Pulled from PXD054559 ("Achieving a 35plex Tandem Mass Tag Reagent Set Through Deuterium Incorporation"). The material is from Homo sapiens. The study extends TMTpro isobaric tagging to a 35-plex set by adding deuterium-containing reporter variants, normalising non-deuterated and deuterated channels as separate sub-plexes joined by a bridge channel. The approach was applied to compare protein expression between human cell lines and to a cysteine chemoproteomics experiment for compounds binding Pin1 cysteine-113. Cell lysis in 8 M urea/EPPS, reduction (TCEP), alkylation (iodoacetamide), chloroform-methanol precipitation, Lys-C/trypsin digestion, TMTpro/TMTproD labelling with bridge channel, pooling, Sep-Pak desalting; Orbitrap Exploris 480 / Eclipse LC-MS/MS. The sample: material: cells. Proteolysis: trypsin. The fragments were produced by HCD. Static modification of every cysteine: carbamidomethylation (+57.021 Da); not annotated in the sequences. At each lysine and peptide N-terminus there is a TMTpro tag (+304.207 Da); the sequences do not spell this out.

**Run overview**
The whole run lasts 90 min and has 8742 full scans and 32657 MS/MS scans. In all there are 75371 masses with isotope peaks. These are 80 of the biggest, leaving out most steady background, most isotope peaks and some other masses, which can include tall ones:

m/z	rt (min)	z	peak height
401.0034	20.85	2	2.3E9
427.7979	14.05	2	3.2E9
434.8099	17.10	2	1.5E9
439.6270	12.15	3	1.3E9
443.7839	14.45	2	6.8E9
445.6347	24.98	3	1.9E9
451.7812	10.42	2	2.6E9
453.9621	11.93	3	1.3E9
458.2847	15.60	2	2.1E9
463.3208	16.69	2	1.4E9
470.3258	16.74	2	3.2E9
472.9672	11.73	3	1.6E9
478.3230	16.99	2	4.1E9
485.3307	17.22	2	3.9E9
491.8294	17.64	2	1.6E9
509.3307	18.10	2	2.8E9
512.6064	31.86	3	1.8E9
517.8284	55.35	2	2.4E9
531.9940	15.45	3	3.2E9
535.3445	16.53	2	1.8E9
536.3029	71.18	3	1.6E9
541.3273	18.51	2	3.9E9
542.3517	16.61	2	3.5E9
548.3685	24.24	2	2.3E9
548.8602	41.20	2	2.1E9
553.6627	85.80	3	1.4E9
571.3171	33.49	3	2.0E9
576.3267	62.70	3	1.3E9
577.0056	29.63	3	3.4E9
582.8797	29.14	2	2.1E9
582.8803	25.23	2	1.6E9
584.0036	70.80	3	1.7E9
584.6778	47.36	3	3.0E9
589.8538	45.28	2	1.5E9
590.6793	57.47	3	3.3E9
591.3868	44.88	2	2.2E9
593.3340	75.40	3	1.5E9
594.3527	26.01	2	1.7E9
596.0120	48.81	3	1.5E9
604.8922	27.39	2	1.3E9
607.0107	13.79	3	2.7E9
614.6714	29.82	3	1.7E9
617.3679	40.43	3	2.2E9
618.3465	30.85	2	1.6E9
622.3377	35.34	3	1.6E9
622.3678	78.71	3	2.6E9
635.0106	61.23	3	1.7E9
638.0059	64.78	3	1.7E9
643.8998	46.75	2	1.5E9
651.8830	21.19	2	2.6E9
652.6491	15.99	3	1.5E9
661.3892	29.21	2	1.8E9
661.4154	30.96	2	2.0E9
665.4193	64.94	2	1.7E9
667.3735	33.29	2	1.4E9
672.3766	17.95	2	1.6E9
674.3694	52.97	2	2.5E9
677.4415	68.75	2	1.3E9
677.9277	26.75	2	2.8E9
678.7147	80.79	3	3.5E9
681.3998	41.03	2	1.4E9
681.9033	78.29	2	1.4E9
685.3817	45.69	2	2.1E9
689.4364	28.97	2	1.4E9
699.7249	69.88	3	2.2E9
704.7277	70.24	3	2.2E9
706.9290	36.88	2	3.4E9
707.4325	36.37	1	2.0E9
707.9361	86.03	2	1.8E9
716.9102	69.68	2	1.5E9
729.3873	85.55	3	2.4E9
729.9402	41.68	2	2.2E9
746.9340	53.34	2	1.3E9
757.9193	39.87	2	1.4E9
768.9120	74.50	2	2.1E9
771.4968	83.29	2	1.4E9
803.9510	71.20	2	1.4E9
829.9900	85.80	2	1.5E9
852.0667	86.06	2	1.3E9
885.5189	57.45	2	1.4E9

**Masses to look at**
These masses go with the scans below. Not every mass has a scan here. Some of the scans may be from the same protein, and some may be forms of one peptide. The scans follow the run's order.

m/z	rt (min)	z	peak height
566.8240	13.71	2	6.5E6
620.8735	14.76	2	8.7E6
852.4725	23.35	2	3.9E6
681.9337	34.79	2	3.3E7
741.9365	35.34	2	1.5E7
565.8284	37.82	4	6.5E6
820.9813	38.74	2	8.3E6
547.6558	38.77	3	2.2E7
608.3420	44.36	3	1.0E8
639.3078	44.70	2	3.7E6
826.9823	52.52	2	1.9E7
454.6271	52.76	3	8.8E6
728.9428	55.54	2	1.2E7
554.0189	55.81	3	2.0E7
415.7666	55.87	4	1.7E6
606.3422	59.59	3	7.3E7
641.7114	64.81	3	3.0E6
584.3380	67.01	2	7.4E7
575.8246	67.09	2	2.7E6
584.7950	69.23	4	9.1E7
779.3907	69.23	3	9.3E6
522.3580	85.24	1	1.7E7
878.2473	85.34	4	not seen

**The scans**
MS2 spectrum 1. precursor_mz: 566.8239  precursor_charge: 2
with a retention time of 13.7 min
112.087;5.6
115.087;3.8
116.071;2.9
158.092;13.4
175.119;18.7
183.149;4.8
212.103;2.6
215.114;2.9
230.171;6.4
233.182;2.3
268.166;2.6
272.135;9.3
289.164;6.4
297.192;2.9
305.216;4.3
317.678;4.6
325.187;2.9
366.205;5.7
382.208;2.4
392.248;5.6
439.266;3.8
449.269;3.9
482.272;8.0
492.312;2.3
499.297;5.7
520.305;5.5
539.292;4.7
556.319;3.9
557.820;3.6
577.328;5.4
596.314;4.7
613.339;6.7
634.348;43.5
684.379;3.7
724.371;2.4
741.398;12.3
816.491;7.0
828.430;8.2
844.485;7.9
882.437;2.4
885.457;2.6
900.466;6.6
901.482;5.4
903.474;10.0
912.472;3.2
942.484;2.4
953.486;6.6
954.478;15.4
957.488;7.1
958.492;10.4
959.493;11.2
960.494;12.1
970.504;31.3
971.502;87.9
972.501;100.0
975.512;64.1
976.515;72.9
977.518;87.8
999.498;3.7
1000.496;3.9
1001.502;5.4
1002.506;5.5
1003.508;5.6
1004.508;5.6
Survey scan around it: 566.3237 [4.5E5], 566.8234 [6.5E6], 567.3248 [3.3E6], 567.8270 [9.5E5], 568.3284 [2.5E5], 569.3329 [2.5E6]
Call: SGAGGPLGGR [confident, 99%]
Fragment ions:
112.087;5.6 [imm. R-NH3]
115.087;3.8 [?]
116.071;2.9 [?]
158.092;13.4 [y1-NH3]
175.119;18.7 [y1]
183.149;4.8 [?]
212.103;2.6 [internal-GGP]
215.114;2.9 [y2-NH3]
230.171;6.4 [?]
233.182;2.3 [?]
268.166;2.6 [internal-GPL]
272.135;9.3 [y3-NH3]
289.164;6.4 [y3]
297.192;2.9 [?]
305.216;4.3 [whole tag]
317.678;4.6 [?]
325.187;2.9 [internal-GGPL]
366.205;5.7 [?]
382.208;2.4 [?]
392.248;5.6 [b1]
439.266;3.8 [?]
449.269;3.9 [b2]
482.272;8.0 [y5-NH3]
492.312;2.3 [a3]
499.297;5.7 [y5]
520.305;5.5 [b3]
539.292;4.7 [y6-NH3]
556.319;3.9 [y6]
557.820;3.6 [parent-H2O 2+]
577.328;5.4 [b4]
596.314;4.7 [y7-NH3]
613.339;6.7 [y7]
634.348;43.5 [b5]
684.379;3.7 [y8]
724.371;2.4 [y9-NH3]
741.398;12.3 [y9]
816.491;7.0 [a7]
828.430;8.2 [?]
844.485;7.9 [b7]
882.437;2.4 [?]
885.457;2.6 [?]
900.466;6.6 [?]
901.482;5.4 [?]
903.474;10.0 [?]
912.472;3.2 [?]
942.484;2.4 [?]
953.486;6.6 [?]
954.478;15.4 [?]
957.488;7.1 [?]
958.492;10.4 [?]
959.493;11.2 [?]
960.494;12.1 [?]
970.504;31.3 [?]
971.502;87.9 [?]
972.501;100.0 [?]
975.512;64.1 [?]
976.515;72.9 [?]
977.518;87.8 [?]
999.498;3.7 [?]
1000.496;3.9 [?]
1001.502;5.4 [?]
1002.506;5.5 [?]
1003.508;5.6 [?]
1004.508;5.6 [?]

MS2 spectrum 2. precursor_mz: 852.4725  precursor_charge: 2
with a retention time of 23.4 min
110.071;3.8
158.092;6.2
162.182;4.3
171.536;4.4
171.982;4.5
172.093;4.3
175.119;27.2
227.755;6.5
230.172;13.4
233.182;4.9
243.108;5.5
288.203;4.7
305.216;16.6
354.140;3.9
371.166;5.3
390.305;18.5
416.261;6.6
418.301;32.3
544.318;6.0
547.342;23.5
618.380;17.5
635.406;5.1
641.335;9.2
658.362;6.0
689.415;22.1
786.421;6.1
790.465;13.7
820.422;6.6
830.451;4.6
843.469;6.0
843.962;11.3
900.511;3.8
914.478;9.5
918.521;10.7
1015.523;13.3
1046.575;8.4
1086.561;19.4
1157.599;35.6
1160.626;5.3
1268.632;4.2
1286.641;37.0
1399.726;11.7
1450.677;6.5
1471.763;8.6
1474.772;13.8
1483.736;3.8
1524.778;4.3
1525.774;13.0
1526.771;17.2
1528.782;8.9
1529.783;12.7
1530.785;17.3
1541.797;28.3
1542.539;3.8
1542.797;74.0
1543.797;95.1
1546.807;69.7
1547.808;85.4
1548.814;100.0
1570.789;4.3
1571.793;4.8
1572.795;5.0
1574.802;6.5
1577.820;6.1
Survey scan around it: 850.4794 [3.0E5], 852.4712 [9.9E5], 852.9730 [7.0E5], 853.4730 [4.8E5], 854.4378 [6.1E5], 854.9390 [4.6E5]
Call: LEAATQQNQQLR [confident, 99%]
Fragment ions:
110.071;3.8 [?]
158.092;6.2 [y1-NH3]
162.182;4.3 [?]
171.536;4.4 [?]
171.982;4.5 [?]
172.093;4.3 [?]
175.119;27.2 [y1]
227.755;6.5 [?]
230.172;13.4 [?]
233.182;4.9 [?]
243.108;5.5 [?]
288.203;4.7 [y2]
305.216;16.6 [whole tag]
354.140;3.9 [?]
371.166;5.3 [internal-QQN]
390.305;18.5 [a1]
416.261;6.6 [y3]
418.301;32.3 [b1]
544.318;6.0 [y4]
547.342;23.5 [b2]
618.380;17.5 [b3]
635.406;5.1 [?]
641.335;9.2 [y5-NH3]
658.362;6.0 [y5]
689.415;22.1 [b4]
786.421;6.1 [y6]
790.465;13.7 [b5]
820.422;6.6 [?]
830.451;4.6 [?]
843.469;6.0 [parent-H2O 2+]
843.962;11.3 [parent-NH3 2+]
900.511;3.8 [b6-H2O]
914.478;9.5 [y7]
918.521;10.7 [b6]
1015.523;13.3 [y8]
1046.575;8.4 [b7]
1086.561;19.4 [y9]
1157.599;35.6 [y10]
1160.626;5.3 [b8]
1268.632;4.2 [y11-H2O]
1286.641;37.0 [y11]
1399.726;11.7 [b10-NH3]
1450.677;6.5 [?]
1471.763;8.6 [?]
1474.772;13.8 [?]
1483.736;3.8 [?]
1524.778;4.3 [?]
1525.774;13.0 [?]
1526.771;17.2 [?]
1528.782;8.9 [?]
1529.783;12.7 [?]
1530.785;17.3 [?]
1541.797;28.3 [?]
1542.539;3.8 [?]
1542.797;74.0 [?]
1543.797;95.1 [?]
1546.807;69.7 [?]
1547.808;85.4 [?]
1548.814;100.0 [?]
1570.789;4.3 [?]
1571.793;4.8 [?]
1572.795;5.0 [?]
1574.802;6.5 [?]
1577.820;6.1 [?]

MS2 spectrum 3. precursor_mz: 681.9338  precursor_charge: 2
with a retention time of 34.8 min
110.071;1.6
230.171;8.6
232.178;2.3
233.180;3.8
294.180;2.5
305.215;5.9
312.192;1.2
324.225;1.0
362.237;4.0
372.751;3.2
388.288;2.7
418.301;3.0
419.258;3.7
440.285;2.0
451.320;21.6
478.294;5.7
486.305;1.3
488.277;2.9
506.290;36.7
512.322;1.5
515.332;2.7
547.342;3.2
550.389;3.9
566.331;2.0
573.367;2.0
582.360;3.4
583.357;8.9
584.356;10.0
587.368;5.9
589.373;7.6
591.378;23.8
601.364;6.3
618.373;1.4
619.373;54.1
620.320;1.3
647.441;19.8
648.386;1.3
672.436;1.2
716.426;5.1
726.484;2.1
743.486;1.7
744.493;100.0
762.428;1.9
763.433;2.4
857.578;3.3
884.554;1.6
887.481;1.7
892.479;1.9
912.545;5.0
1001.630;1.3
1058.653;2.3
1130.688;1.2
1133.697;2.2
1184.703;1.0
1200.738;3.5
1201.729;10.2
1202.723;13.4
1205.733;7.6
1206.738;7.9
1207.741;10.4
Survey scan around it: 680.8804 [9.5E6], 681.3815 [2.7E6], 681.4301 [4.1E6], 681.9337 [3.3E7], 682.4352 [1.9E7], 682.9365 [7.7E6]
Call: GGSLPPVK [confident, 99%]
Fragment ions:
110.071;1.6 [?]
230.171;8.6 [?]
232.178;2.3 [?]
233.180;3.8 [?]
294.180;2.5 [internal-PPV]
305.215;5.9 [whole tag]
312.192;1.2 [?]
324.225;1.0 [?]
362.237;4.0 [b1]
372.751;3.2 [y4 2+]
388.288;2.7 [?]
418.301;3.0 [?]
419.258;3.7 [b2]
440.285;2.0 [?]
451.320;21.6 [y1]
478.294;5.7 [a3]
486.305;1.3 [?]
488.277;2.9 [b3-H2O]
506.290;36.7 [b3]
512.322;1.5 [?]
515.332;2.7 [?]
547.342;3.2 [?]
550.389;3.9 [y2]
566.331;2.0 [?]
573.367;2.0 [?]
582.360;3.4 [?]
583.357;8.9 [?]
584.356;10.0 [?]
587.368;5.9 [?]
589.373;7.6 [?]
591.378;23.8 [a4]
601.364;6.3 [b4-H2O]
618.373;1.4 [?]
619.373;54.1 [b4]
620.320;1.3 [?]
647.441;19.8 [y3]
648.386;1.3 [?]
672.436;1.2 [?]
716.426;5.1 [b5]
726.484;2.1 [y4-H2O]
743.486;1.7 [?]
744.493;100.0 [y4]
762.428;1.9 [?]
763.433;2.4 [?]
857.578;3.3 [y5]
884.554;1.6 [a7]
887.481;1.7 [?]
892.479;1.9 [?]
912.545;5.0 [b7]
1001.630;1.3 [y7]
1058.653;2.3 [?]
1130.688;1.2 [?]
1133.697;2.2 [?]
1184.703;1.0 [?]
1200.738;3.5 [?]
1201.729;10.2 [?]
1202.723;13.4 [?]
1205.733;7.6 [?]
1206.738;7.9 [?]
1207.741;10.4 [?]

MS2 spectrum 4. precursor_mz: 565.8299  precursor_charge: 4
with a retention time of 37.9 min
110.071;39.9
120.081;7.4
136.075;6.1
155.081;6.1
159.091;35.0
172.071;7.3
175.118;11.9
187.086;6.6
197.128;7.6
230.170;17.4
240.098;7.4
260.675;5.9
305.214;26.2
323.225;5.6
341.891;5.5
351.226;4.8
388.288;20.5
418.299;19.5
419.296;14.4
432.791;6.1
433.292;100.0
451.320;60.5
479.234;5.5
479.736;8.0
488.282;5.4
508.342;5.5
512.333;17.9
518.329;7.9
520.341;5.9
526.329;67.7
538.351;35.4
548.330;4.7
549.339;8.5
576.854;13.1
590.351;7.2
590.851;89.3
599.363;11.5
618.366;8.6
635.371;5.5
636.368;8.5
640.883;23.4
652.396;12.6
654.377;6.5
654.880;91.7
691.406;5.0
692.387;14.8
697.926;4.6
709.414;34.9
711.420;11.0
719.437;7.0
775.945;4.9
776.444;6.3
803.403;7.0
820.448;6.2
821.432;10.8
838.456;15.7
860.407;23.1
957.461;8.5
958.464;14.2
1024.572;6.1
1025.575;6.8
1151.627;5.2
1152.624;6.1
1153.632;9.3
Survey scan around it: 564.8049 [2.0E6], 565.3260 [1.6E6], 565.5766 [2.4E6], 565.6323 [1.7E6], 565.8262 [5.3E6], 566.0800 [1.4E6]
Call: QKWEQIEGNSK with an M+1 precursor [confident, 99%]
Fragment ions:
110.071;39.9 [?]
120.081;7.4 [?]
136.075;6.1 [?]
155.081;6.1 [?]
159.091;35.0 [imm. W]
172.071;7.3 [internal-GN]
175.118;11.9 [?]
187.086;6.6 [?]
197.128;7.6 [?]
230.170;17.4 [?]
240.098;7.4 [?]
260.675;5.9 [y2-H2O 2+]
305.214;26.2 [whole tag]
323.225;5.6 [?]
341.891;5.5 [?]
351.226;4.8 [?]
388.288;20.5 [?]
418.299;19.5 [?]
419.296;14.4 [?]
432.791;6.1 [?]
433.292;100.0 [b2 2+]
451.320;60.5 [y1]
479.234;5.5 [?]
479.736;8.0 [?]
488.282;5.4 [?]
508.342;5.5 [?]
512.333;17.9 [?]
518.329;7.9 [?]
520.341;5.9 [y2-H2O]
526.329;67.7 [b3 2+]
538.351;35.4 [y2]
548.330;4.7 [?]
549.339;8.5 [?]
576.854;13.1 [?]
590.351;7.2 [?]
590.851;89.3 [b4 2+]
599.363;11.5 [?]
618.366;8.6 [?]
635.371;5.5 [y3-NH3]
636.368;8.5 [?]
640.883;23.4 [?]
652.396;12.6 [y3]
654.377;6.5 [?]
654.880;91.7 [b5 2+]
691.406;5.0 [y4-H2O]
692.387;14.8 [y4-NH3]
697.926;4.6 [?]
709.414;34.9 [y4]
711.420;11.0 [b6 2+]
719.437;7.0 [?]
775.945;4.9 [b7 2+]
776.444;6.3 [b7 2+ isotope]
803.403;7.0 [?]
820.448;6.2 [y5-H2O]
821.432;10.8 [y5-NH3]
838.456;15.7 [y5]
860.407;23.1 [?]
957.461;8.5 [?]
958.464;14.2 [?]
1024.572;6.1 [?]
1025.575;6.8 [?]
1151.627;5.2 [?]
1152.624;6.1 [?]
1153.632;9.3 [?]

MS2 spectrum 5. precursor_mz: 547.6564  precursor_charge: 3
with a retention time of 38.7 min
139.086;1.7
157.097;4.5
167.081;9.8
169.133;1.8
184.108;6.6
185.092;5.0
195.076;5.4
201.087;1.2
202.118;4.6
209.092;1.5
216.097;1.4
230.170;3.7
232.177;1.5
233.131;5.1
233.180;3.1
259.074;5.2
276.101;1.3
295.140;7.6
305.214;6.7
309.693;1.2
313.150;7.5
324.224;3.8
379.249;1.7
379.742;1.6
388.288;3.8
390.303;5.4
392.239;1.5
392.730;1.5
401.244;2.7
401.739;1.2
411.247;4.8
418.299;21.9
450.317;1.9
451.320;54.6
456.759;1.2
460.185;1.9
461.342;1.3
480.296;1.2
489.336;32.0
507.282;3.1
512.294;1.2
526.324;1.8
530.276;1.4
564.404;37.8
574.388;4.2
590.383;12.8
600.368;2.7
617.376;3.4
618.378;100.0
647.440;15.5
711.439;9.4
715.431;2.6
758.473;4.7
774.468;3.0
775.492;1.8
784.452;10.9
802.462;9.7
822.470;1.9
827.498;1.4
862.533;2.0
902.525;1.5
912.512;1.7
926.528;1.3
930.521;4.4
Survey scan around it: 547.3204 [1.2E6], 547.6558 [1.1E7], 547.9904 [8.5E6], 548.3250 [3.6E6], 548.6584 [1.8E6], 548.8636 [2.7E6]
Call: LAEPSQM[+15.9949]LK [confident, 99%]
Fragment ions:
139.086;1.7 [?]
157.097;4.5 [internal-PS-CO]
167.081;9.8 [internal-PS-H2O]
169.133;1.8 [?]
184.108;6.6 [?]
185.092;5.0 [internal-PS]
195.076;5.4 [?]
201.087;1.2 [internal-AE]
202.118;4.6 [?]
209.092;1.5 [?]
216.097;1.4 [internal-SQ]
230.170;3.7 [?]
232.177;1.5 [?]
233.131;5.1 [?]
233.180;3.1 [?]
259.074;5.2 [?]
276.101;1.3 [internal-QM[+15.9949]]
295.140;7.6 [internal-PSQ-H2O]
305.214;6.7 [whole tag]
309.693;1.2 [?]
313.150;7.5 [internal-PSQ]
324.224;3.8 [?]
379.249;1.7 [?]
379.742;1.6 [?]
388.288;3.8 [?]
390.303;5.4 [a1]
392.239;1.5 [?]
392.730;1.5 [?]
401.244;2.7 [?]
401.739;1.2 [?]
411.247;4.8 [?]
418.299;21.9 [b1]
450.317;1.9 [?]
451.320;54.6 [y1]
456.759;1.2 [?]
460.185;1.9 [internal-PSQM[+15.9949]]
461.342;1.3 [a2]
480.296;1.2 [y6-CH4SO 2+]
489.336;32.0 [b2]
507.282;3.1 [?]
512.294;1.2 [y6 2+]
526.324;1.8 [parent-CH4SO 3+]
530.276;1.4 [?]
564.404;37.8 [y2]
574.388;4.2 [?]
590.383;12.8 [a3]
600.368;2.7 [b3-H2O]
617.376;3.4 [?]
618.378;100.0 [b3]
647.440;15.5 [y3-CH4SO]
711.439;9.4 [y3]
715.431;2.6 [b4]
758.473;4.7 [?]
774.468;3.0 [a5]
775.492;1.8 [?]
784.452;10.9 [b5-H2O]
802.462;9.7 [b5]
822.470;1.9 [y4-NH3]
827.498;1.4 [?]
862.533;2.0 [y5-CH4SO]
902.525;1.5 [a6]
912.512;1.7 [b6-H2O]
926.528;1.3 [y5]
930.521;4.4 [b6]

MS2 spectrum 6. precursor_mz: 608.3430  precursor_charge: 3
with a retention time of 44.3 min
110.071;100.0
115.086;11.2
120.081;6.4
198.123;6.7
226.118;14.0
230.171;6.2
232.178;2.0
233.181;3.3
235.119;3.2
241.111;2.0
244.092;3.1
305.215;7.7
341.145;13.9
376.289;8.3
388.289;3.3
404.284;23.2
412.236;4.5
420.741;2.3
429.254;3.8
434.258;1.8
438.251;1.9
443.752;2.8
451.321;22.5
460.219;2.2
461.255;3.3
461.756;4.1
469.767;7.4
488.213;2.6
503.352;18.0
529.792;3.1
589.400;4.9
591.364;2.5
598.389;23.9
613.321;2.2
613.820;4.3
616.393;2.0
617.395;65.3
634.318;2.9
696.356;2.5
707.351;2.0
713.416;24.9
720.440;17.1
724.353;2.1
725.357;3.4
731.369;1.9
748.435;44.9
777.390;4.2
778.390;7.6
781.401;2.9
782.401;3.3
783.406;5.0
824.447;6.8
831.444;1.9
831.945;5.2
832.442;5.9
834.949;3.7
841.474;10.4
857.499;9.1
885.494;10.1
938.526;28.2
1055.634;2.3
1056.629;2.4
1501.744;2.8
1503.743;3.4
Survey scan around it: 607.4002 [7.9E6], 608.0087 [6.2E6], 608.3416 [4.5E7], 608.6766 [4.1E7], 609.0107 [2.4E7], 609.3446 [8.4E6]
Call: VVNMHPQDFK [confident, 99%]
Fragment ions:
110.071;100.0 [imm. H]
115.086;11.2 [?]
120.081;6.4 [imm. F]
198.123;6.7 [internal-PQ-CO]
226.118;14.0 [internal-PQ]
230.171;6.2 [?]
232.178;2.0 [?]
233.181;3.3 [?]
235.119;3.2 [internal-HP]
241.111;2.0 [?]
244.092;3.1 [internal-QD]
305.215;7.7 [whole tag]
341.145;13.9 [internal-PQD]
376.289;8.3 [a1]
388.289;3.3 [?]
404.284;23.2 [b1]
412.236;4.5 [y4-H2O 2+]
420.741;2.3 [?]
429.254;3.8 [?]
434.258;1.8 [?]
438.251;1.9 [?]
443.752;2.8 [?]
451.321;22.5 [y1]
460.219;2.2 [?]
461.255;3.3 [y5-NH3 2+]
461.756;4.1 [?]
469.767;7.4 [y5 2+]
488.213;2.6 [internal-PQDF]
503.352;18.0 [b2]
529.792;3.1 [?]
589.400;4.9 [a3]
591.364;2.5 [?]
598.389;23.9 [y2]
613.321;2.2 [b8 2+]
613.820;4.3 [?]
616.393;2.0 [?]
617.395;65.3 [b3]
634.318;2.9 [?]
696.356;2.5 [?]
707.351;2.0 [?]
713.416;24.9 [y3]
720.440;17.1 [a4]
724.353;2.1 [?]
725.357;3.4 [?]
731.369;1.9 [?]
748.435;44.9 [b4]
777.390;4.2 [?]
778.390;7.6 [?]
781.401;2.9 [?]
782.401;3.3 [?]
783.406;5.0 [?]
824.447;6.8 [y4-NH3]
831.444;1.9 [?]
831.945;5.2 [?]
832.442;5.9 [?]
834.949;3.7 [?]
841.474;10.4 [y4]
857.499;9.1 [a5]
885.494;10.1 [b5]
938.526;28.2 [y5]
1055.634;2.3 [?]
1056.629;2.4 [?]
1501.744;2.8 [?]
1503.743;3.4 [?]

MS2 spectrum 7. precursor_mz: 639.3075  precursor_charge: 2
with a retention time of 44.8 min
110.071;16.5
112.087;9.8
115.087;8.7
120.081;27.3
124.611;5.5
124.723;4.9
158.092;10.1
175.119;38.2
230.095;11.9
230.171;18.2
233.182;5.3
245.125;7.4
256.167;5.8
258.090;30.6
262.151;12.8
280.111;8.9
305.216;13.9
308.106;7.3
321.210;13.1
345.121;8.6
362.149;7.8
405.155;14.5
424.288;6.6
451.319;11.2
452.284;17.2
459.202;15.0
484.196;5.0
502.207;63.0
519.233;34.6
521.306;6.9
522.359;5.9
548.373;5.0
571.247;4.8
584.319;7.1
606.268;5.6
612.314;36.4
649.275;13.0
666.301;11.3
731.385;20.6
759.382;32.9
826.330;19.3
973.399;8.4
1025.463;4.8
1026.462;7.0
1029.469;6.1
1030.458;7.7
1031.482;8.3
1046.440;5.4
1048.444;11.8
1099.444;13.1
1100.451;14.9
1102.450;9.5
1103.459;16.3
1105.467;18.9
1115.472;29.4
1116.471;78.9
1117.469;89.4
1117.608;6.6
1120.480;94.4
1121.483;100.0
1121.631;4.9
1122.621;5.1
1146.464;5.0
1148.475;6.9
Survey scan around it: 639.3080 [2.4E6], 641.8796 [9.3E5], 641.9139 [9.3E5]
Call: FCFPCSR [confident, 99%]
Fragment ions:
110.071;16.5 [?]
112.087;9.8 [imm. R-NH3]
115.087;8.7 [?]
120.081;27.3 [imm. F]
124.611;5.5 [?]
124.723;4.9 [?]
158.092;10.1 [y1-NH3]
175.119;38.2 [y1]
230.095;11.9 [?]
230.171;18.2 [?]
233.182;5.3 [?]
245.125;7.4 [y2-NH3]
256.167;5.8 [?]
258.090;30.6 [?]
262.151;12.8 [y2]
280.111;8.9 [?]
305.216;13.9 [whole tag]
308.106;7.3 [?]
321.210;13.1 [?]
345.121;8.6 [internal-PCS]
362.149;7.8 [?]
405.155;14.5 [y3-NH3]
424.288;6.6 [a1]
451.319;11.2 [?]
452.284;17.2 [b1]
459.202;15.0 [?]
484.196;5.0 [?]
502.207;63.0 [y4-NH3]
519.233;34.6 [y4]
521.306;6.9 [?]
522.359;5.9 [?]
548.373;5.0 [?]
571.247;4.8 [?]
584.319;7.1 [a2]
606.268;5.6 [?]
612.314;36.4 [b2]
649.275;13.0 [y5-NH3]
666.301;11.3 [y5]
731.385;20.6 [a3]
759.382;32.9 [b3]
826.330;19.3 [y6]
973.399;8.4 [?]
1025.463;4.8 [?]
1026.462;7.0 [?]
1029.469;6.1 [?]
1030.458;7.7 [?]
1031.482;8.3 [?]
1046.440;5.4 [?]
1048.444;11.8 [?]
1099.444;13.1 [?]
1100.451;14.9 [?]
1102.450;9.5 [?]
1103.459;16.3 [?]
1105.467;18.9 [?]
1115.472;29.4 [?]
1116.471;78.9 [?]
1117.469;89.4 [?]
1117.608;6.6 [?]
1120.480;94.4 [?]
1121.483;100.0 [?]
1121.631;4.9 [?]
1122.621;5.1 [?]
1146.464;5.0 [?]
1148.475;6.9 [?]

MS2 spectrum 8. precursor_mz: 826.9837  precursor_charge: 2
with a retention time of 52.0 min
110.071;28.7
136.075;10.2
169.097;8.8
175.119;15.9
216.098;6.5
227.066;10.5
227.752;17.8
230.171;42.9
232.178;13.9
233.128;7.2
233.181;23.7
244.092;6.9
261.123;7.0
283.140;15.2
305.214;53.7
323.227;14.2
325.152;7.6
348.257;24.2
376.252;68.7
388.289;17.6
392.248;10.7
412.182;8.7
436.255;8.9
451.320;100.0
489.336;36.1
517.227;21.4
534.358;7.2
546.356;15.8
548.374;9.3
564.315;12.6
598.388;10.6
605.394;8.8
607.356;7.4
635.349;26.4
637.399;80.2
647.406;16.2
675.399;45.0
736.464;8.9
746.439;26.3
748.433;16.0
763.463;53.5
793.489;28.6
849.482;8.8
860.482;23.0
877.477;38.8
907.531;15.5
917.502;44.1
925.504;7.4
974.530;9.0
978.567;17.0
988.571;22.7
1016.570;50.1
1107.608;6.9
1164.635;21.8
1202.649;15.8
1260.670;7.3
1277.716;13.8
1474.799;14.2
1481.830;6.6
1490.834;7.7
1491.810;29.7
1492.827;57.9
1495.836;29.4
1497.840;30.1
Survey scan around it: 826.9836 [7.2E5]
Call: ALGEANGVWK [confident, 99%]
Fragment ions:
110.071;28.7 [?]
136.075;10.2 [?]
169.097;8.8 [?]
175.119;15.9 [?]
216.098;6.5 [?]
227.066;10.5 [?]
227.752;17.8 [?]
230.171;42.9 [?]
232.178;13.9 [?]
233.128;7.2 [?]
233.181;23.7 [?]
244.092;6.9 [?]
261.123;7.0 [?]
283.140;15.2 [?]
305.214;53.7 [whole tag]
323.227;14.2 [?]
325.152;7.6 [?]
348.257;24.2 [a1]
376.252;68.7 [b1]
388.289;17.6 [?]
392.248;10.7 [?]
412.182;8.7 [?]
436.255;8.9 [?]
451.320;100.0 [y1]
489.336;36.1 [b2]
517.227;21.4 [?]
534.358;7.2 [?]
546.356;15.8 [b3]
548.374;9.3 [?]
564.315;12.6 [?]
598.388;10.6 [?]
605.394;8.8 [?]
607.356;7.4 [?]
635.349;26.4 [?]
637.399;80.2 [y2]
647.406;16.2 [a4]
675.399;45.0 [b4]
736.464;8.9 [y3]
746.439;26.3 [b5]
748.433;16.0 [?]
763.463;53.5 [?]
793.489;28.6 [y4]
849.482;8.8 [?]
860.482;23.0 [b6]
877.477;38.8 [?]
907.531;15.5 [y5]
917.502;44.1 [b7]
925.504;7.4 [?]
974.530;9.0 [?]
978.567;17.0 [y6]
988.571;22.7 [a8]
1016.570;50.1 [b8]
1107.608;6.9 [y7]
1164.635;21.8 [y8]
1202.649;15.8 [b9]
1260.670;7.3 [?]
1277.716;13.8 [y9]
1474.799;14.2 [?]
1481.830;6.6 [?]
1490.834;7.7 [?]
1491.810;29.7 [?]
1492.827;57.9 [?]
1495.836;29.4 [?]
1497.840;30.1 [?]

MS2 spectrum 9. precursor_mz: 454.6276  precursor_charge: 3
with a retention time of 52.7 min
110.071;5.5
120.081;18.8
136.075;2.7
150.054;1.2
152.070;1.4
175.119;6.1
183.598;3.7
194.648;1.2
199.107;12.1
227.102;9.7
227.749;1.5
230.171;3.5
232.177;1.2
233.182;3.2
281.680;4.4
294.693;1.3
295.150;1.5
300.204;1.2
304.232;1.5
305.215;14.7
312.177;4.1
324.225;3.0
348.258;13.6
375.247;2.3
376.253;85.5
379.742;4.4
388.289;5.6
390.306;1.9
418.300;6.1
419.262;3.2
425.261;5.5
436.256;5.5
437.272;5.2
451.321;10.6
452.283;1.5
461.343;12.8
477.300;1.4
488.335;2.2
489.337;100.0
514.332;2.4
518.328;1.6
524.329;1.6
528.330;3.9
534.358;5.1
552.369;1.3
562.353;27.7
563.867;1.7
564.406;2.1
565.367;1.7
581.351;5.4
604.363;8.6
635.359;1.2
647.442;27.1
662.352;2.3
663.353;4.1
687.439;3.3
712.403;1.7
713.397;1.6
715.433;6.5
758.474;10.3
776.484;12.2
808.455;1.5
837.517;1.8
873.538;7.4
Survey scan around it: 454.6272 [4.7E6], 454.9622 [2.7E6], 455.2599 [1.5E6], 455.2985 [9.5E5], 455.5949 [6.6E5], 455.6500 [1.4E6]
Call: AIPELT[-18.0106]K [possible, 55%]; else ALPELT[-18.0106]K [unlikely, 30%]
Fragment ions (top candidate):
110.071;5.5 [?]
120.081;18.8 [?]
136.075;2.7 [?]
150.054;1.2 [?]
152.070;1.4 [?]
175.119;6.1 [?]
183.598;3.7 [?]
194.648;1.2 [?]
199.107;12.1 [internal-PE-CO]
227.102;9.7 [internal-PE]
227.749;1.5 [?]
230.171;3.5 [?]
232.177;1.2 [?]
233.182;3.2 [?]
281.680;4.4 [?]
294.693;1.3 [?]
295.150;1.5 [?]
300.204;1.2 [?]
304.232;1.5 [?]
305.215;14.7 [whole tag]
312.177;4.1 [?]
324.225;3.0 [y3 2+]
348.258;13.6 [a1]
375.247;2.3 [?]
376.253;85.5 [b1]
379.742;4.4 [y4-H2O 2+]
388.289;5.6 [?]
390.306;1.9 [?]
418.300;6.1 [?]
419.262;3.2 [?]
425.261;5.5 [?]
436.256;5.5 [?]
437.272;5.2 [y5 2+]
451.321;10.6 [y1]
452.283;1.5 [?]
461.343;12.8 [a2]
477.300;1.4 [?]
488.335;2.2 [?]
489.337;100.0 [b2]
514.332;2.4 [?]
518.328;1.6 [?]
524.329;1.6 [?]
528.330;3.9 [?]
534.358;5.1 [y2]
552.369;1.3 [?]
562.353;27.7 [?]
563.867;1.7 [?]
564.406;2.1 [?]
565.367;1.7 [?]
581.351;5.4 [?]
604.363;8.6 [?]
635.359;1.2 [?]
647.442;27.1 [y3]
662.352;2.3 [?]
663.353;4.1 [?]
687.439;3.3 [a4]
712.403;1.7 [?]
713.397;1.6 [?]
715.433;6.5 [b4]
758.474;10.3 [y4-H2O]
776.484;12.2 [y4]
808.455;1.5 [?]
837.517;1.8 [?]
873.538;7.4 [y5]

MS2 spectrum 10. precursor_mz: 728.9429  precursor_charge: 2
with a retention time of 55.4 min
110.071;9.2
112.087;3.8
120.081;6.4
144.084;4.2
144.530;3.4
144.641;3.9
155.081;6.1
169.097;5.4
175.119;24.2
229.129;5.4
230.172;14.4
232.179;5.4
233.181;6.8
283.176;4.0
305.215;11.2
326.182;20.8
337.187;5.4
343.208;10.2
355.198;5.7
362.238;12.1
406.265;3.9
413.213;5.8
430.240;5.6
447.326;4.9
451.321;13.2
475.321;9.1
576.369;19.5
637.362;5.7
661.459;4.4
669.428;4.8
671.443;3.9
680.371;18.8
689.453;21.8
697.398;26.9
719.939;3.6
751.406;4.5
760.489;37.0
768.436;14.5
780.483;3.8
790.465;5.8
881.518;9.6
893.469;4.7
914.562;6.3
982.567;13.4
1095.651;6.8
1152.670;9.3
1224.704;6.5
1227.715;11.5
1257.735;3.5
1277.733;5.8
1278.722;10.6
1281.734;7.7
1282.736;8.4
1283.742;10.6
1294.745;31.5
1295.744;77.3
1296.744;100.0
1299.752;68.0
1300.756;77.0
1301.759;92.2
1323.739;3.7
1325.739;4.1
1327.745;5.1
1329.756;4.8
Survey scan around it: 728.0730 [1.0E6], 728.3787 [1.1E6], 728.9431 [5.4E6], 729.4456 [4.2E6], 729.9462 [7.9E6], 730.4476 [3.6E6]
Call: GLTLAPGLSPAR [confident, 99%]
Fragment ions:
110.071;9.2 [?]
112.087;3.8 [imm. R-NH3]
120.081;6.4 [?]
144.084;4.2 [?]
144.530;3.4 [?]
144.641;3.9 [?]
155.081;6.1 [?]
169.097;5.4 [?]
175.119;24.2 [y1]
229.129;5.4 [y2-NH3]
230.172;14.4 [?]
232.179;5.4 [?]
233.181;6.8 [?]
283.176;4.0 [?]
305.215;11.2 [whole tag]
326.182;20.8 [y3-NH3]
337.187;5.4 [?]
343.208;10.2 [y3]
355.198;5.7 [internal-PGLS]
362.238;12.1 [b1]
406.265;3.9 [?]
413.213;5.8 [y4-NH3]
430.240;5.6 [y4]
447.326;4.9 [a2]
451.321;13.2 [?]
475.321;9.1 [b2]
576.369;19.5 [b3]
637.362;5.7 [?]
661.459;4.4 [a4]
669.428;4.8 [?]
671.443;3.9 [b4-H2O]
680.371;18.8 [y7-NH3]
689.453;21.8 [b4]
697.398;26.9 [y7]
719.939;3.6 [parent-H2O 2+]
751.406;4.5 [y8-NH3]
760.489;37.0 [b5]
768.436;14.5 [y8]
780.483;3.8 [?]
790.465;5.8 [?]
881.518;9.6 [y9]
893.469;4.7 [?]
914.562;6.3 [b7]
982.567;13.4 [y10]
1095.651;6.8 [y11]
1152.670;9.3 [?]
1224.704;6.5 [?]
1227.715;11.5 [?]
1257.735;3.5 [?]
1277.733;5.8 [?]
1278.722;10.6 [?]
1281.734;7.7 [?]
1282.736;8.4 [?]
1283.742;10.6 [?]
1294.745;31.5 [?]
1295.744;77.3 [?]
1296.744;100.0 [?]
1299.752;68.0 [?]
1300.756;77.0 [?]
1301.759;92.2 [?]
1323.739;3.7 [?]
1325.739;4.1 [?]
1327.745;5.1 [?]
1329.756;4.8 [?]

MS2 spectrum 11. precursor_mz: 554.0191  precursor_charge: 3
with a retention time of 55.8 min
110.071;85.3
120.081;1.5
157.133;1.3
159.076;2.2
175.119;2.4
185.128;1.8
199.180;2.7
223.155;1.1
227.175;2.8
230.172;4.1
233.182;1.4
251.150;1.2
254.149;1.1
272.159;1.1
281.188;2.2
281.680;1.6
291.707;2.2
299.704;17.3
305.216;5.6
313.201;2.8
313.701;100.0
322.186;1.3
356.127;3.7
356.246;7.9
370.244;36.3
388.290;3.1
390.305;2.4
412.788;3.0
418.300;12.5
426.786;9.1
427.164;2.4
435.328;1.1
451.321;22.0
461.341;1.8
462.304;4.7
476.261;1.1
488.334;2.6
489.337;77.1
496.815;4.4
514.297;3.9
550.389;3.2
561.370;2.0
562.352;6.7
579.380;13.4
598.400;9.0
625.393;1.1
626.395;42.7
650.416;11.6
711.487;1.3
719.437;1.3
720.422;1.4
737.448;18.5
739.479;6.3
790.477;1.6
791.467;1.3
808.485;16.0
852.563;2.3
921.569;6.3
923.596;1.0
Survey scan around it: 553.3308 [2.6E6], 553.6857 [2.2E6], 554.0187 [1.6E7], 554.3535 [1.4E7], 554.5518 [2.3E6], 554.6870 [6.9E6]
Call: LAHLLASAQK [confident, 99%]
Fragment ions:
110.071;85.3 [imm. H]
120.081;1.5 [?]
157.133;1.3 [internal-LA-CO]
159.076;2.2 [internal-AS]
175.119;2.4 [?]
185.128;1.8 [internal-LA]
199.180;2.7 [internal-LL-CO]
223.155;1.1 [internal-HL-CO]
227.175;2.8 [internal-LL]
230.172;4.1 [?]
233.182;1.4 [?]
251.150;1.2 [internal-HL]
254.149;1.1 [internal-LAS-H2O]
272.159;1.1 [internal-LAS]
281.188;2.2 [?]
281.680;1.6 [y2-NH3 2+]
291.707;2.2 [?]
299.704;17.3 [?]
305.216;5.6 [whole tag]
313.201;2.8 [?]
313.701;100.0 [b3 2+]
322.186;1.3 [internal-AHL]
356.127;3.7 [?]
356.246;7.9 [?]
370.244;36.3 [b4 2+]
388.290;3.1 [?]
390.305;2.4 [a1]
412.788;3.0 [?]
418.300;12.5 [b1]
426.786;9.1 [b5 2+]
427.164;2.4 [?]
435.328;1.1 [?]
451.321;22.0 [y1]
461.341;1.8 [a2]
462.304;4.7 [b6 2+]
476.261;1.1 [?]
488.334;2.6 [?]
489.337;77.1 [b2]
496.815;4.4 [b7-H2O 2+]
514.297;3.9 [?]
550.389;3.2 [?]
561.370;2.0 [y2-H2O]
562.352;6.7 [y2-NH3]
579.380;13.4 [y2]
598.400;9.0 [a3]
625.393;1.1 [?]
626.395;42.7 [b3]
650.416;11.6 [y3]
711.487;1.3 [a4]
719.437;1.3 [y4-H2O]
720.422;1.4 [y4-NH3]
737.448;18.5 [y4]
739.479;6.3 [b4]
790.477;1.6 [y5-H2O]
791.467;1.3 [?]
808.485;16.0 [y5]
852.563;2.3 [b5]
921.569;6.3 [y6]
923.596;1.0 [b6]

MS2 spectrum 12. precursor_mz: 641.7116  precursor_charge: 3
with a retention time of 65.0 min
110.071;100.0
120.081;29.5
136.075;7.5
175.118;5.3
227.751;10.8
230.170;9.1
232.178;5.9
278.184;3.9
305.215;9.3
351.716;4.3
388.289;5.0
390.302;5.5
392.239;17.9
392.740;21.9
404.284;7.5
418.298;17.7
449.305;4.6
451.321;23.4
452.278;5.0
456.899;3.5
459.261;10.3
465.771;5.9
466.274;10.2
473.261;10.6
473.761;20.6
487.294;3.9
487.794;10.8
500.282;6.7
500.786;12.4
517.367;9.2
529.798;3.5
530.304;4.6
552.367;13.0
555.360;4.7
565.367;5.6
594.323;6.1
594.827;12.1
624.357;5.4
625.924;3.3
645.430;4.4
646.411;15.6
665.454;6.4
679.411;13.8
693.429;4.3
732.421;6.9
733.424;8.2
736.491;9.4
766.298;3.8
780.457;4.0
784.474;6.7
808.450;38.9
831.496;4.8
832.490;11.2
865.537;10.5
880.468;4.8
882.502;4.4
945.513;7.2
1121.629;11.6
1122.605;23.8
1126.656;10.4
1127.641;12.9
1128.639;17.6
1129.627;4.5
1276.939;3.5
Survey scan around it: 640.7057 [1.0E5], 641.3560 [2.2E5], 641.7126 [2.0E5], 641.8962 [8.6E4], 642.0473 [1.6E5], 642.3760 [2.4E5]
Call: LFNEHIEALTK [confident, 99%]
Fragment ions:
110.071;100.0 [imm. H]
120.081;29.5 [imm. F]
136.075;7.5 [?]
175.118;5.3 [?]
227.751;10.8 [?]
230.170;9.1 [?]
232.178;5.9 [?]
278.184;3.9 [?]
305.215;9.3 [whole tag]
351.716;4.3 [?]
388.289;5.0 [?]
390.302;5.5 [a1]
392.239;17.9 [?]
392.740;21.9 [?]
404.284;7.5 [?]
418.298;17.7 [b1]
449.305;4.6 [?]
451.321;23.4 [y1]
452.278;5.0 [?]
456.899;3.5 [?]
459.261;10.3 [?]
465.771;5.9 [?]
466.274;10.2 [?]
473.261;10.6 [b5 2+]
473.761;20.6 [?]
487.294;3.9 [?]
487.794;10.8 [?]
500.282;6.7 [?]
500.786;12.4 [?]
517.367;9.2 [?]
529.798;3.5 [b6 2+]
530.304;4.6 [b6 2+ isotope]
552.367;13.0 [y2]
555.360;4.7 [?]
565.367;5.6 [b2]
594.323;6.1 [b7 2+]
594.827;12.1 [?]
624.357;5.4 [?]
625.924;3.3 [?]
645.430;4.4 [?]
646.411;15.6 [?]
665.454;6.4 [y3]
679.411;13.8 [b3]
693.429;4.3 [?]
732.421;6.9 [?]
733.424;8.2 [?]
736.491;9.4 [y4]
766.298;3.8 [?]
780.457;4.0 [a4]
784.474;6.7 [?]
808.450;38.9 [b4]
831.496;4.8 [?]
832.490;11.2 [?]
865.537;10.5 [y5]
880.468;4.8 [?]
882.502;4.4 [?]
945.513;7.2 [b5]
1121.629;11.6 [?]
1122.605;23.8 [?]
1126.656;10.4 [?]
1127.641;12.9 [?]
1128.639;17.6 [?]
1129.627;4.5 [?]
1276.939;3.5 [?]

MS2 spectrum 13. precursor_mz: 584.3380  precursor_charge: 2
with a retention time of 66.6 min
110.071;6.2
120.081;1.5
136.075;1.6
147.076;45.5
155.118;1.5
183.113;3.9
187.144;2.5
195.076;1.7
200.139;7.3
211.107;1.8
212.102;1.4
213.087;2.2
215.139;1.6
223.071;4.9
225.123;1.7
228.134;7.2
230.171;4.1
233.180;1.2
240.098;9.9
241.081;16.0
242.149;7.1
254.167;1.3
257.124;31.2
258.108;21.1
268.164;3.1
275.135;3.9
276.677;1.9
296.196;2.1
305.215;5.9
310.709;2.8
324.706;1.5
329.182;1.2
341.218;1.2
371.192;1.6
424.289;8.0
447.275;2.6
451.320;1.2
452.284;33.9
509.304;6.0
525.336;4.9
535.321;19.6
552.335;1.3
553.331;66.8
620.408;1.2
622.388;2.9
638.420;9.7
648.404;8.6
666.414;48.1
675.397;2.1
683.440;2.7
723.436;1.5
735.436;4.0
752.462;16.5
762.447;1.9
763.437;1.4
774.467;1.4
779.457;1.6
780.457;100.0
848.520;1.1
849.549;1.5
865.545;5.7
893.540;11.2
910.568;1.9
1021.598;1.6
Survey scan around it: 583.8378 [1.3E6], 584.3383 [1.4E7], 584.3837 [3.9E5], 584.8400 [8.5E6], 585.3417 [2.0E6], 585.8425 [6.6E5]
Call: FTLNLQQ [confident, 99%]
Fragment ions:
110.071;6.2 [?]
120.081;1.5 [imm. F]
136.075;1.6 [?]
147.076;45.5 [y1]
155.118;1.5 [?]
183.113;3.9 [?]
187.144;2.5 [internal-TL-CO]
195.076;1.7 [?]
200.139;7.3 [internal-LN-CO]
211.107;1.8 [?]
212.102;1.4 [?]
213.087;2.2 [?]
215.139;1.6 [internal-TL]
223.071;4.9 [?]
225.123;1.7 [?]
228.134;7.2 [internal-LN]
230.171;4.1 [?]
233.180;1.2 [?]
240.098;9.9 [?]
241.081;16.0 [?]
242.149;7.1 [internal-LQ]
254.167;1.3 [?]
257.124;31.2 [y2-H2O]
258.108;21.1 [y2-NH3]
268.164;3.1 [?]
275.135;3.9 [y2]
276.677;1.9 [?]
296.196;2.1 [?]
305.215;5.9 [whole tag]
310.709;2.8 [?]
324.706;1.5 [?]
329.182;1.2 [internal-TLN]
341.218;1.2 [internal-LNL]
371.192;1.6 [y3-NH3]
424.289;8.0 [a1]
447.275;2.6 [?]
451.320;1.2 [?]
452.284;33.9 [b1]
509.304;6.0 [?]
525.336;4.9 [a2]
535.321;19.6 [b2-H2O]
552.335;1.3 [?]
553.331;66.8 [b2]
620.408;1.2 [?]
622.388;2.9 [?]
638.420;9.7 [a3]
648.404;8.6 [b3-H2O]
666.414;48.1 [b3]
675.397;2.1 [?]
683.440;2.7 [?]
723.436;1.5 [?]
735.436;4.0 [?]
752.462;16.5 [a4]
762.447;1.9 [b4-H2O]
763.437;1.4 [b4-NH3]
774.467;1.4 [?]
779.457;1.6 [?]
780.457;100.0 [b4]
848.520;1.1 [?]
849.549;1.5 [?]
865.545;5.7 [a5]
893.540;11.2 [b5]
910.568;1.9 [?]
1021.598;1.6 [b6]

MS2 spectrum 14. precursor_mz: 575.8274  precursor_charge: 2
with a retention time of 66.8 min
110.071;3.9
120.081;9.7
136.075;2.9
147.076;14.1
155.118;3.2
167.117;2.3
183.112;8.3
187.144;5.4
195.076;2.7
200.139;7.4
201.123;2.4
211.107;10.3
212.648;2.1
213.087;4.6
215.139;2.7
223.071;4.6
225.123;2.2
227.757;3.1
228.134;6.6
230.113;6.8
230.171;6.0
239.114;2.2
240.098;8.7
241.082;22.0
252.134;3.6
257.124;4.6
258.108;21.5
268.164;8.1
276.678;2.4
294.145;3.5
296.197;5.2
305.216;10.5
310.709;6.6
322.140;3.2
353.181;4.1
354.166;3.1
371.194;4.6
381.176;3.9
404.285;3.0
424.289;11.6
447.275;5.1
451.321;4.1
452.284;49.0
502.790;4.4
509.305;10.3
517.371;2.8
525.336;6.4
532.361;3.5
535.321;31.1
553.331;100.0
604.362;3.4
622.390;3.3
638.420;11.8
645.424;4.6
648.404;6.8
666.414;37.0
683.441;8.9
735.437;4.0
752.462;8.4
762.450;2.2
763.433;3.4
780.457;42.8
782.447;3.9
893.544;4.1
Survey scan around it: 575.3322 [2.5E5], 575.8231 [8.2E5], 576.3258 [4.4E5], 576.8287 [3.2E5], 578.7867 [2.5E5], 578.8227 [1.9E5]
Against scan 13, this peptide measures about 17.02 Da lighter. Recurring here: that scan's b1, b2, b3, b4, b5 and y1. Moved by the same mass: scan 13's y2 to 258.108.
Call: FTLNLQ[-17.0265]Q [likely, 75%]; else other [unlikely, 25%]
Fragment ions:
110.071;3.9 [?]
120.081;9.7 [imm. F]
136.075;2.9 [?]
147.076;14.1 [y1]
155.118;3.2 [?]
167.117;2.3 [?]
183.112;8.3 [?]
187.144;5.4 [internal-TL-CO]
195.076;2.7 [?]
200.139;7.4 [internal-LN-CO]
201.123;2.4 [?]
211.107;10.3 [?]
212.648;2.1 [?]
213.087;4.6 [?]
215.139;2.7 [internal-TL]
223.071;4.6 [?]
225.123;2.2 [internal-LQ[-17.0265]]
227.757;3.1 [?]
228.134;6.6 [internal-LN]
230.113;6.8 [?]
230.171;6.0 [?]
239.114;2.2 [?]
240.098;8.7 [y2-H2O]
241.082;22.0 [y2-NH3]
252.134;3.6 [?]
257.124;4.6 [?]
258.108;21.5 [y2]
268.164;8.1 [?]
276.678;2.4 [?]
294.145;3.5 [?]
296.197;5.2 [?]
305.216;10.5 [whole tag]
310.709;6.6 [?]
322.140;3.2 [?]
353.181;4.1 [y3-H2O]
354.166;3.1 [y3-NH3]
371.194;4.6 [y3]
381.176;3.9 [?]
404.285;3.0 [?]
424.289;11.6 [a1]
447.275;5.1 [?]
451.321;4.1 [?]
452.284;49.0 [b1]
502.790;4.4 [?]
509.305;10.3 [?]
517.371;2.8 [?]
525.336;6.4 [a2]
532.361;3.5 [?]
535.321;31.1 [b2-H2O]
553.331;100.0 [b2]
604.362;3.4 [?]
622.390;3.3 [?]
638.420;11.8 [a3]
645.424;4.6 [?]
648.404;6.8 [b3-H2O]
666.414;37.0 [b3]
683.441;8.9 [?]
735.437;4.0 [?]
752.462;8.4 [a4]
762.450;2.2 [b4-H2O]
763.433;3.4 [b4-NH3]
780.457;42.8 [b4]
782.447;3.9 [?]
893.544;4.1 [b5]

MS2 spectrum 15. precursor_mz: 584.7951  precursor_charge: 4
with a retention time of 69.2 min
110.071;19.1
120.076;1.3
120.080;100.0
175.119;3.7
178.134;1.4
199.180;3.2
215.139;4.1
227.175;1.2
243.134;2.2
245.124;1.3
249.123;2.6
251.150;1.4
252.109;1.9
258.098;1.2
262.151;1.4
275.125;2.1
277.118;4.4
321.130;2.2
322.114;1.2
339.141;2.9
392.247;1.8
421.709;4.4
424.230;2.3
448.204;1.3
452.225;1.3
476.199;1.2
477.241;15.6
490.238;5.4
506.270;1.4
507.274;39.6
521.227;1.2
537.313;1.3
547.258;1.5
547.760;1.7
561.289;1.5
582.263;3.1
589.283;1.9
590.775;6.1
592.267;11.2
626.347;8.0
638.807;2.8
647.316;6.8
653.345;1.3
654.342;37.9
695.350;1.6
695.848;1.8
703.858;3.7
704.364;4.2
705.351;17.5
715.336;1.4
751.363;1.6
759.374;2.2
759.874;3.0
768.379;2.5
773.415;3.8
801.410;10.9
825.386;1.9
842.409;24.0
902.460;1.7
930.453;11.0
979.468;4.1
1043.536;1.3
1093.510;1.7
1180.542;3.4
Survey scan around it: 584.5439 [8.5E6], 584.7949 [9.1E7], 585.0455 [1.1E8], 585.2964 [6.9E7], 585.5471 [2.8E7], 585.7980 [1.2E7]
Call: SDFFELLSNHHLDSQSR [confident, 99%]
Fragment ions:
110.071;19.1 [imm. H]
120.076;1.3 [?]
120.080;100.0 [imm. F]
175.119;3.7 [y1]
178.134;1.4 [?]
199.180;3.2 [internal-LL-CO]
215.139;4.1 [internal-EL-CO]
227.175;1.2 [internal-LL]
243.134;2.2 [internal-EL]
245.124;1.3 [y2-NH3]
249.123;2.6 [internal-FE-CO]
251.150;1.4 [internal-HL]
252.109;1.9 [internal-NH]
258.098;1.2 [?]
262.151;1.4 [y2]
275.125;2.1 [internal-HH]
277.118;4.4 [internal-FE]
321.130;2.2 [internal-SNH-H2O]
322.114;1.2 [?]
339.141;2.9 [internal-SNH]
392.247;1.8 [b1]
421.709;4.4 [y7 2+]
424.230;2.3 [?]
448.204;1.3 [?]
452.225;1.3 [internal-LSNH]
476.199;1.2 [internal-SNHH]
477.241;15.6 [y4]
490.238;5.4 [y8 2+]
506.270;1.4 [?]
507.274;39.6 [b2]
521.227;1.2 [?]
537.313;1.3 [?]
547.258;1.5 [y9 2+]
547.760;1.7 [y9 2+ isotope]
561.289;1.5 [?]
582.263;3.1 [y10-NH3 2+]
589.283;1.9 [?]
590.775;6.1 [y10 2+]
592.267;11.2 [y5]
626.347;8.0 [a3]
638.807;2.8 [y11-NH3 2+]
647.316;6.8 [y11 2+]
653.345;1.3 [?]
654.342;37.9 [b3]
695.350;1.6 [y12-NH3 2+]
695.848;1.8 [y12-NH3 2+ isotope]
703.858;3.7 [y12 2+]
704.364;4.2 [y12 2+ isotope]
705.351;17.5 [y6]
715.336;1.4 [?]
751.363;1.6 [?]
759.374;2.2 [y13-H2O 2+]
759.874;3.0 [y13-H2O 2+ isotope]
768.379;2.5 [y13 2+]
773.415;3.8 [a4]
801.410;10.9 [b4]
825.386;1.9 [y7-NH3]
842.409;24.0 [y7]
902.460;1.7 [a5]
930.453;11.0 [b5]
979.468;4.1 [y8]
1043.536;1.3 [b6]
1093.510;1.7 [y9]
1180.542;3.4 [y10]

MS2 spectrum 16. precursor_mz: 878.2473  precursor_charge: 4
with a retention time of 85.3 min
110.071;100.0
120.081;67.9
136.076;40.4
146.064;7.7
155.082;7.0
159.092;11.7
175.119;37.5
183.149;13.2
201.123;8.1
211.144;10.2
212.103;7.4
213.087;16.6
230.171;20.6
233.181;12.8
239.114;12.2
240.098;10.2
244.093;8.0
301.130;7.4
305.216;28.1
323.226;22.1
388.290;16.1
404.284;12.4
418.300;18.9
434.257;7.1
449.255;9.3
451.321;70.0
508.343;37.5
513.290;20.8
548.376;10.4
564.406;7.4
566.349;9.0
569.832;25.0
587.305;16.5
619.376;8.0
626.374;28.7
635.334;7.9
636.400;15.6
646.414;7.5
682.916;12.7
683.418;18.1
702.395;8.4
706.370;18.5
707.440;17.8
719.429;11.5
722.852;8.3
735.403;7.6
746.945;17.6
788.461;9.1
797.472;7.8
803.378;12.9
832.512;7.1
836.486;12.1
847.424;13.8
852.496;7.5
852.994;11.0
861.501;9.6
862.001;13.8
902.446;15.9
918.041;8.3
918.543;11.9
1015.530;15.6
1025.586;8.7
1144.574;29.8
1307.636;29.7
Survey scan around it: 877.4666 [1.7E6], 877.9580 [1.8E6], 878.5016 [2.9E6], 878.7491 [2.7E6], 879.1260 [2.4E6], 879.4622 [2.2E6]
Call: EVLHNQLLLQTQLVDQLQQQEAQGK [confident, 99%]
Fragment ions:
110.071;100.0 [imm. H]
120.081;67.9 [?]
136.076;40.4 [?]
146.064;7.7 [?]
155.082;7.0 [?]
159.092;11.7 [?]
175.119;37.5 [?]
183.149;13.2 [?]
201.123;8.1 [?]
211.144;10.2 [?]
212.103;7.4 [?]
213.087;16.6 [?]
230.171;20.6 [?]
233.181;12.8 [?]
239.114;12.2 [?]
240.098;10.2 [?]
244.093;8.0 [internal-DQ]
301.130;7.4 [?]
305.216;28.1 [whole tag]
323.226;22.1 [?]
388.290;16.1 [?]
404.284;12.4 [?]
418.300;18.9 [?]
434.257;7.1 [b1]
449.255;9.3 [b5 2+]
451.321;70.0 [y1]
508.343;37.5 [y2]
513.290;20.8 [b6 2+]
548.376;10.4 [?]
564.406;7.4 [?]
566.349;9.0 [?]
569.832;25.0 [b7 2+]
587.305;16.5 [?]
619.376;8.0 [y3-NH3]
626.374;28.7 [b8 2+]
635.334;7.9 [?]
636.400;15.6 [y3]
646.414;7.5 [b3]
682.916;12.7 [b9 2+]
683.418;18.1 [b9 2+ isotope]
702.395;8.4 [?]
706.370;18.5 [?]
707.440;17.8 [y4]
719.429;11.5 [?]
722.852;8.3 [?]
735.403;7.6 [?]
746.945;17.6 [b10 2+]
788.461;9.1 [b11-H2O 2+]
797.472;7.8 [b11 2+]
803.378;12.9 [?]
832.512;7.1 [?]
836.486;12.1 [y5]
847.424;13.8 [?]
852.496;7.5 [b12-H2O 2+]
852.994;11.0 [b12-NH3 2+]
861.501;9.6 [b12 2+]
862.001;13.8 [b12 2+ isotope]
902.446;15.9 [?]
918.041;8.3 [b13 2+]
918.543;11.9 [b13 2+ isotope]
1015.530;15.6 [?]
1025.586;8.7 [?]
1144.574;29.8 [?]
1307.636;29.7 [?]

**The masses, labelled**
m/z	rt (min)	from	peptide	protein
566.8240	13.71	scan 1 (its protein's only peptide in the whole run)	SGAGGPLGGR	PTOV1 (rests on one peptide)
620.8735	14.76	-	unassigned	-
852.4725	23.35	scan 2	LEAATQQNQQLR	GOLGA2
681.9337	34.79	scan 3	GGSLPPVK	MTA1
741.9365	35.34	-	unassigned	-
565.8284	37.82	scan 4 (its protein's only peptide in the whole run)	QKWEQIEGNSK with an M+1 precursor	GALNT2 (rests on one peptide)
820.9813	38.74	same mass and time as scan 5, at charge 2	LAEPSQM[+15.9949]LK	CTNNB1
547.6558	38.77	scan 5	LAEPSQM[+15.9949]LK	CTNNB1
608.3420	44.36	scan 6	VVNMHPQDFK	TFB2M
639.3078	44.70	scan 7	FCFPCSR	IRF2BP1 (or a close relative)
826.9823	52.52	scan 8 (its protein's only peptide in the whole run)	ALGEANGVWK	TMEM214 (rests on one peptide)
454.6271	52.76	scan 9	AIPELT[-18.0106]K (I or L uncertain)	CTNNB1 (or a close relative)
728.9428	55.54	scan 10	GLTLAPGLSPAR	IRF2BP1
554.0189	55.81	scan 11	LAHLLASAQK	GOLGA2
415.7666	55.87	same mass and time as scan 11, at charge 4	LAHLLASAQK	GOLGA2
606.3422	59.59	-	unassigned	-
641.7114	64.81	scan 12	LFNEHIEALTK	TCERG1
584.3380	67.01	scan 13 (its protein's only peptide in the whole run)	FTLNLQQ	GALNT2 (rests on one peptide)
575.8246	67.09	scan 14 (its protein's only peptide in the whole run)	FTLNLQ[-17.0265]Q (uncertain)	GALNT2, if the peptide is right (rests on one peptide)
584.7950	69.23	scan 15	SDFFELLSNHHLDSQSR	TCERG1
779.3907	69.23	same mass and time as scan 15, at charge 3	SDFFELLSNHHLDSQSR	TCERG1
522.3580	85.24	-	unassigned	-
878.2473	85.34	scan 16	EVLHNQLLLQTQLVDQLQQQEAQGK	GOLGA2

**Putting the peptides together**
- Scans 2, 11 and 16: 3 peptides of Golgin subfamily A member 2 (GOLGA2, Q08379). These scans cover residues 634-658, 675-686 and 768-777 of its 1002 residues.
- Scans 4 and 13: 2 peptides of Polypeptide N-acetylgalactosaminyltransferase 2 (GALNT2, Q10471). These scans cover residues 520-530 and 565-571 of its 571 residues. Scan 14 may belong here too.
- Scans 5 and 9: 2 peptides of Catenin beta-1 (CTNNB1, P35222). These scans cover residues 125-133 and 152-158 of its 781 residues. 1 of the peptides could also come from a close relative.
- Scans 7 and 10: 2 peptides of Interferon regulatory factor 2-binding protein 1 (IRF2BP1, Q8IU81). These scans cover residues 178-189 and 526-532 of its 584 residues. 1 of the peptides could also come from a close relative.
- Scans 12 and 15: 2 peptides of Transcription elongation regulator 1 (TCERG1, O14776). These scans cover residues 797-813 and 945-955 of its 1098 residues.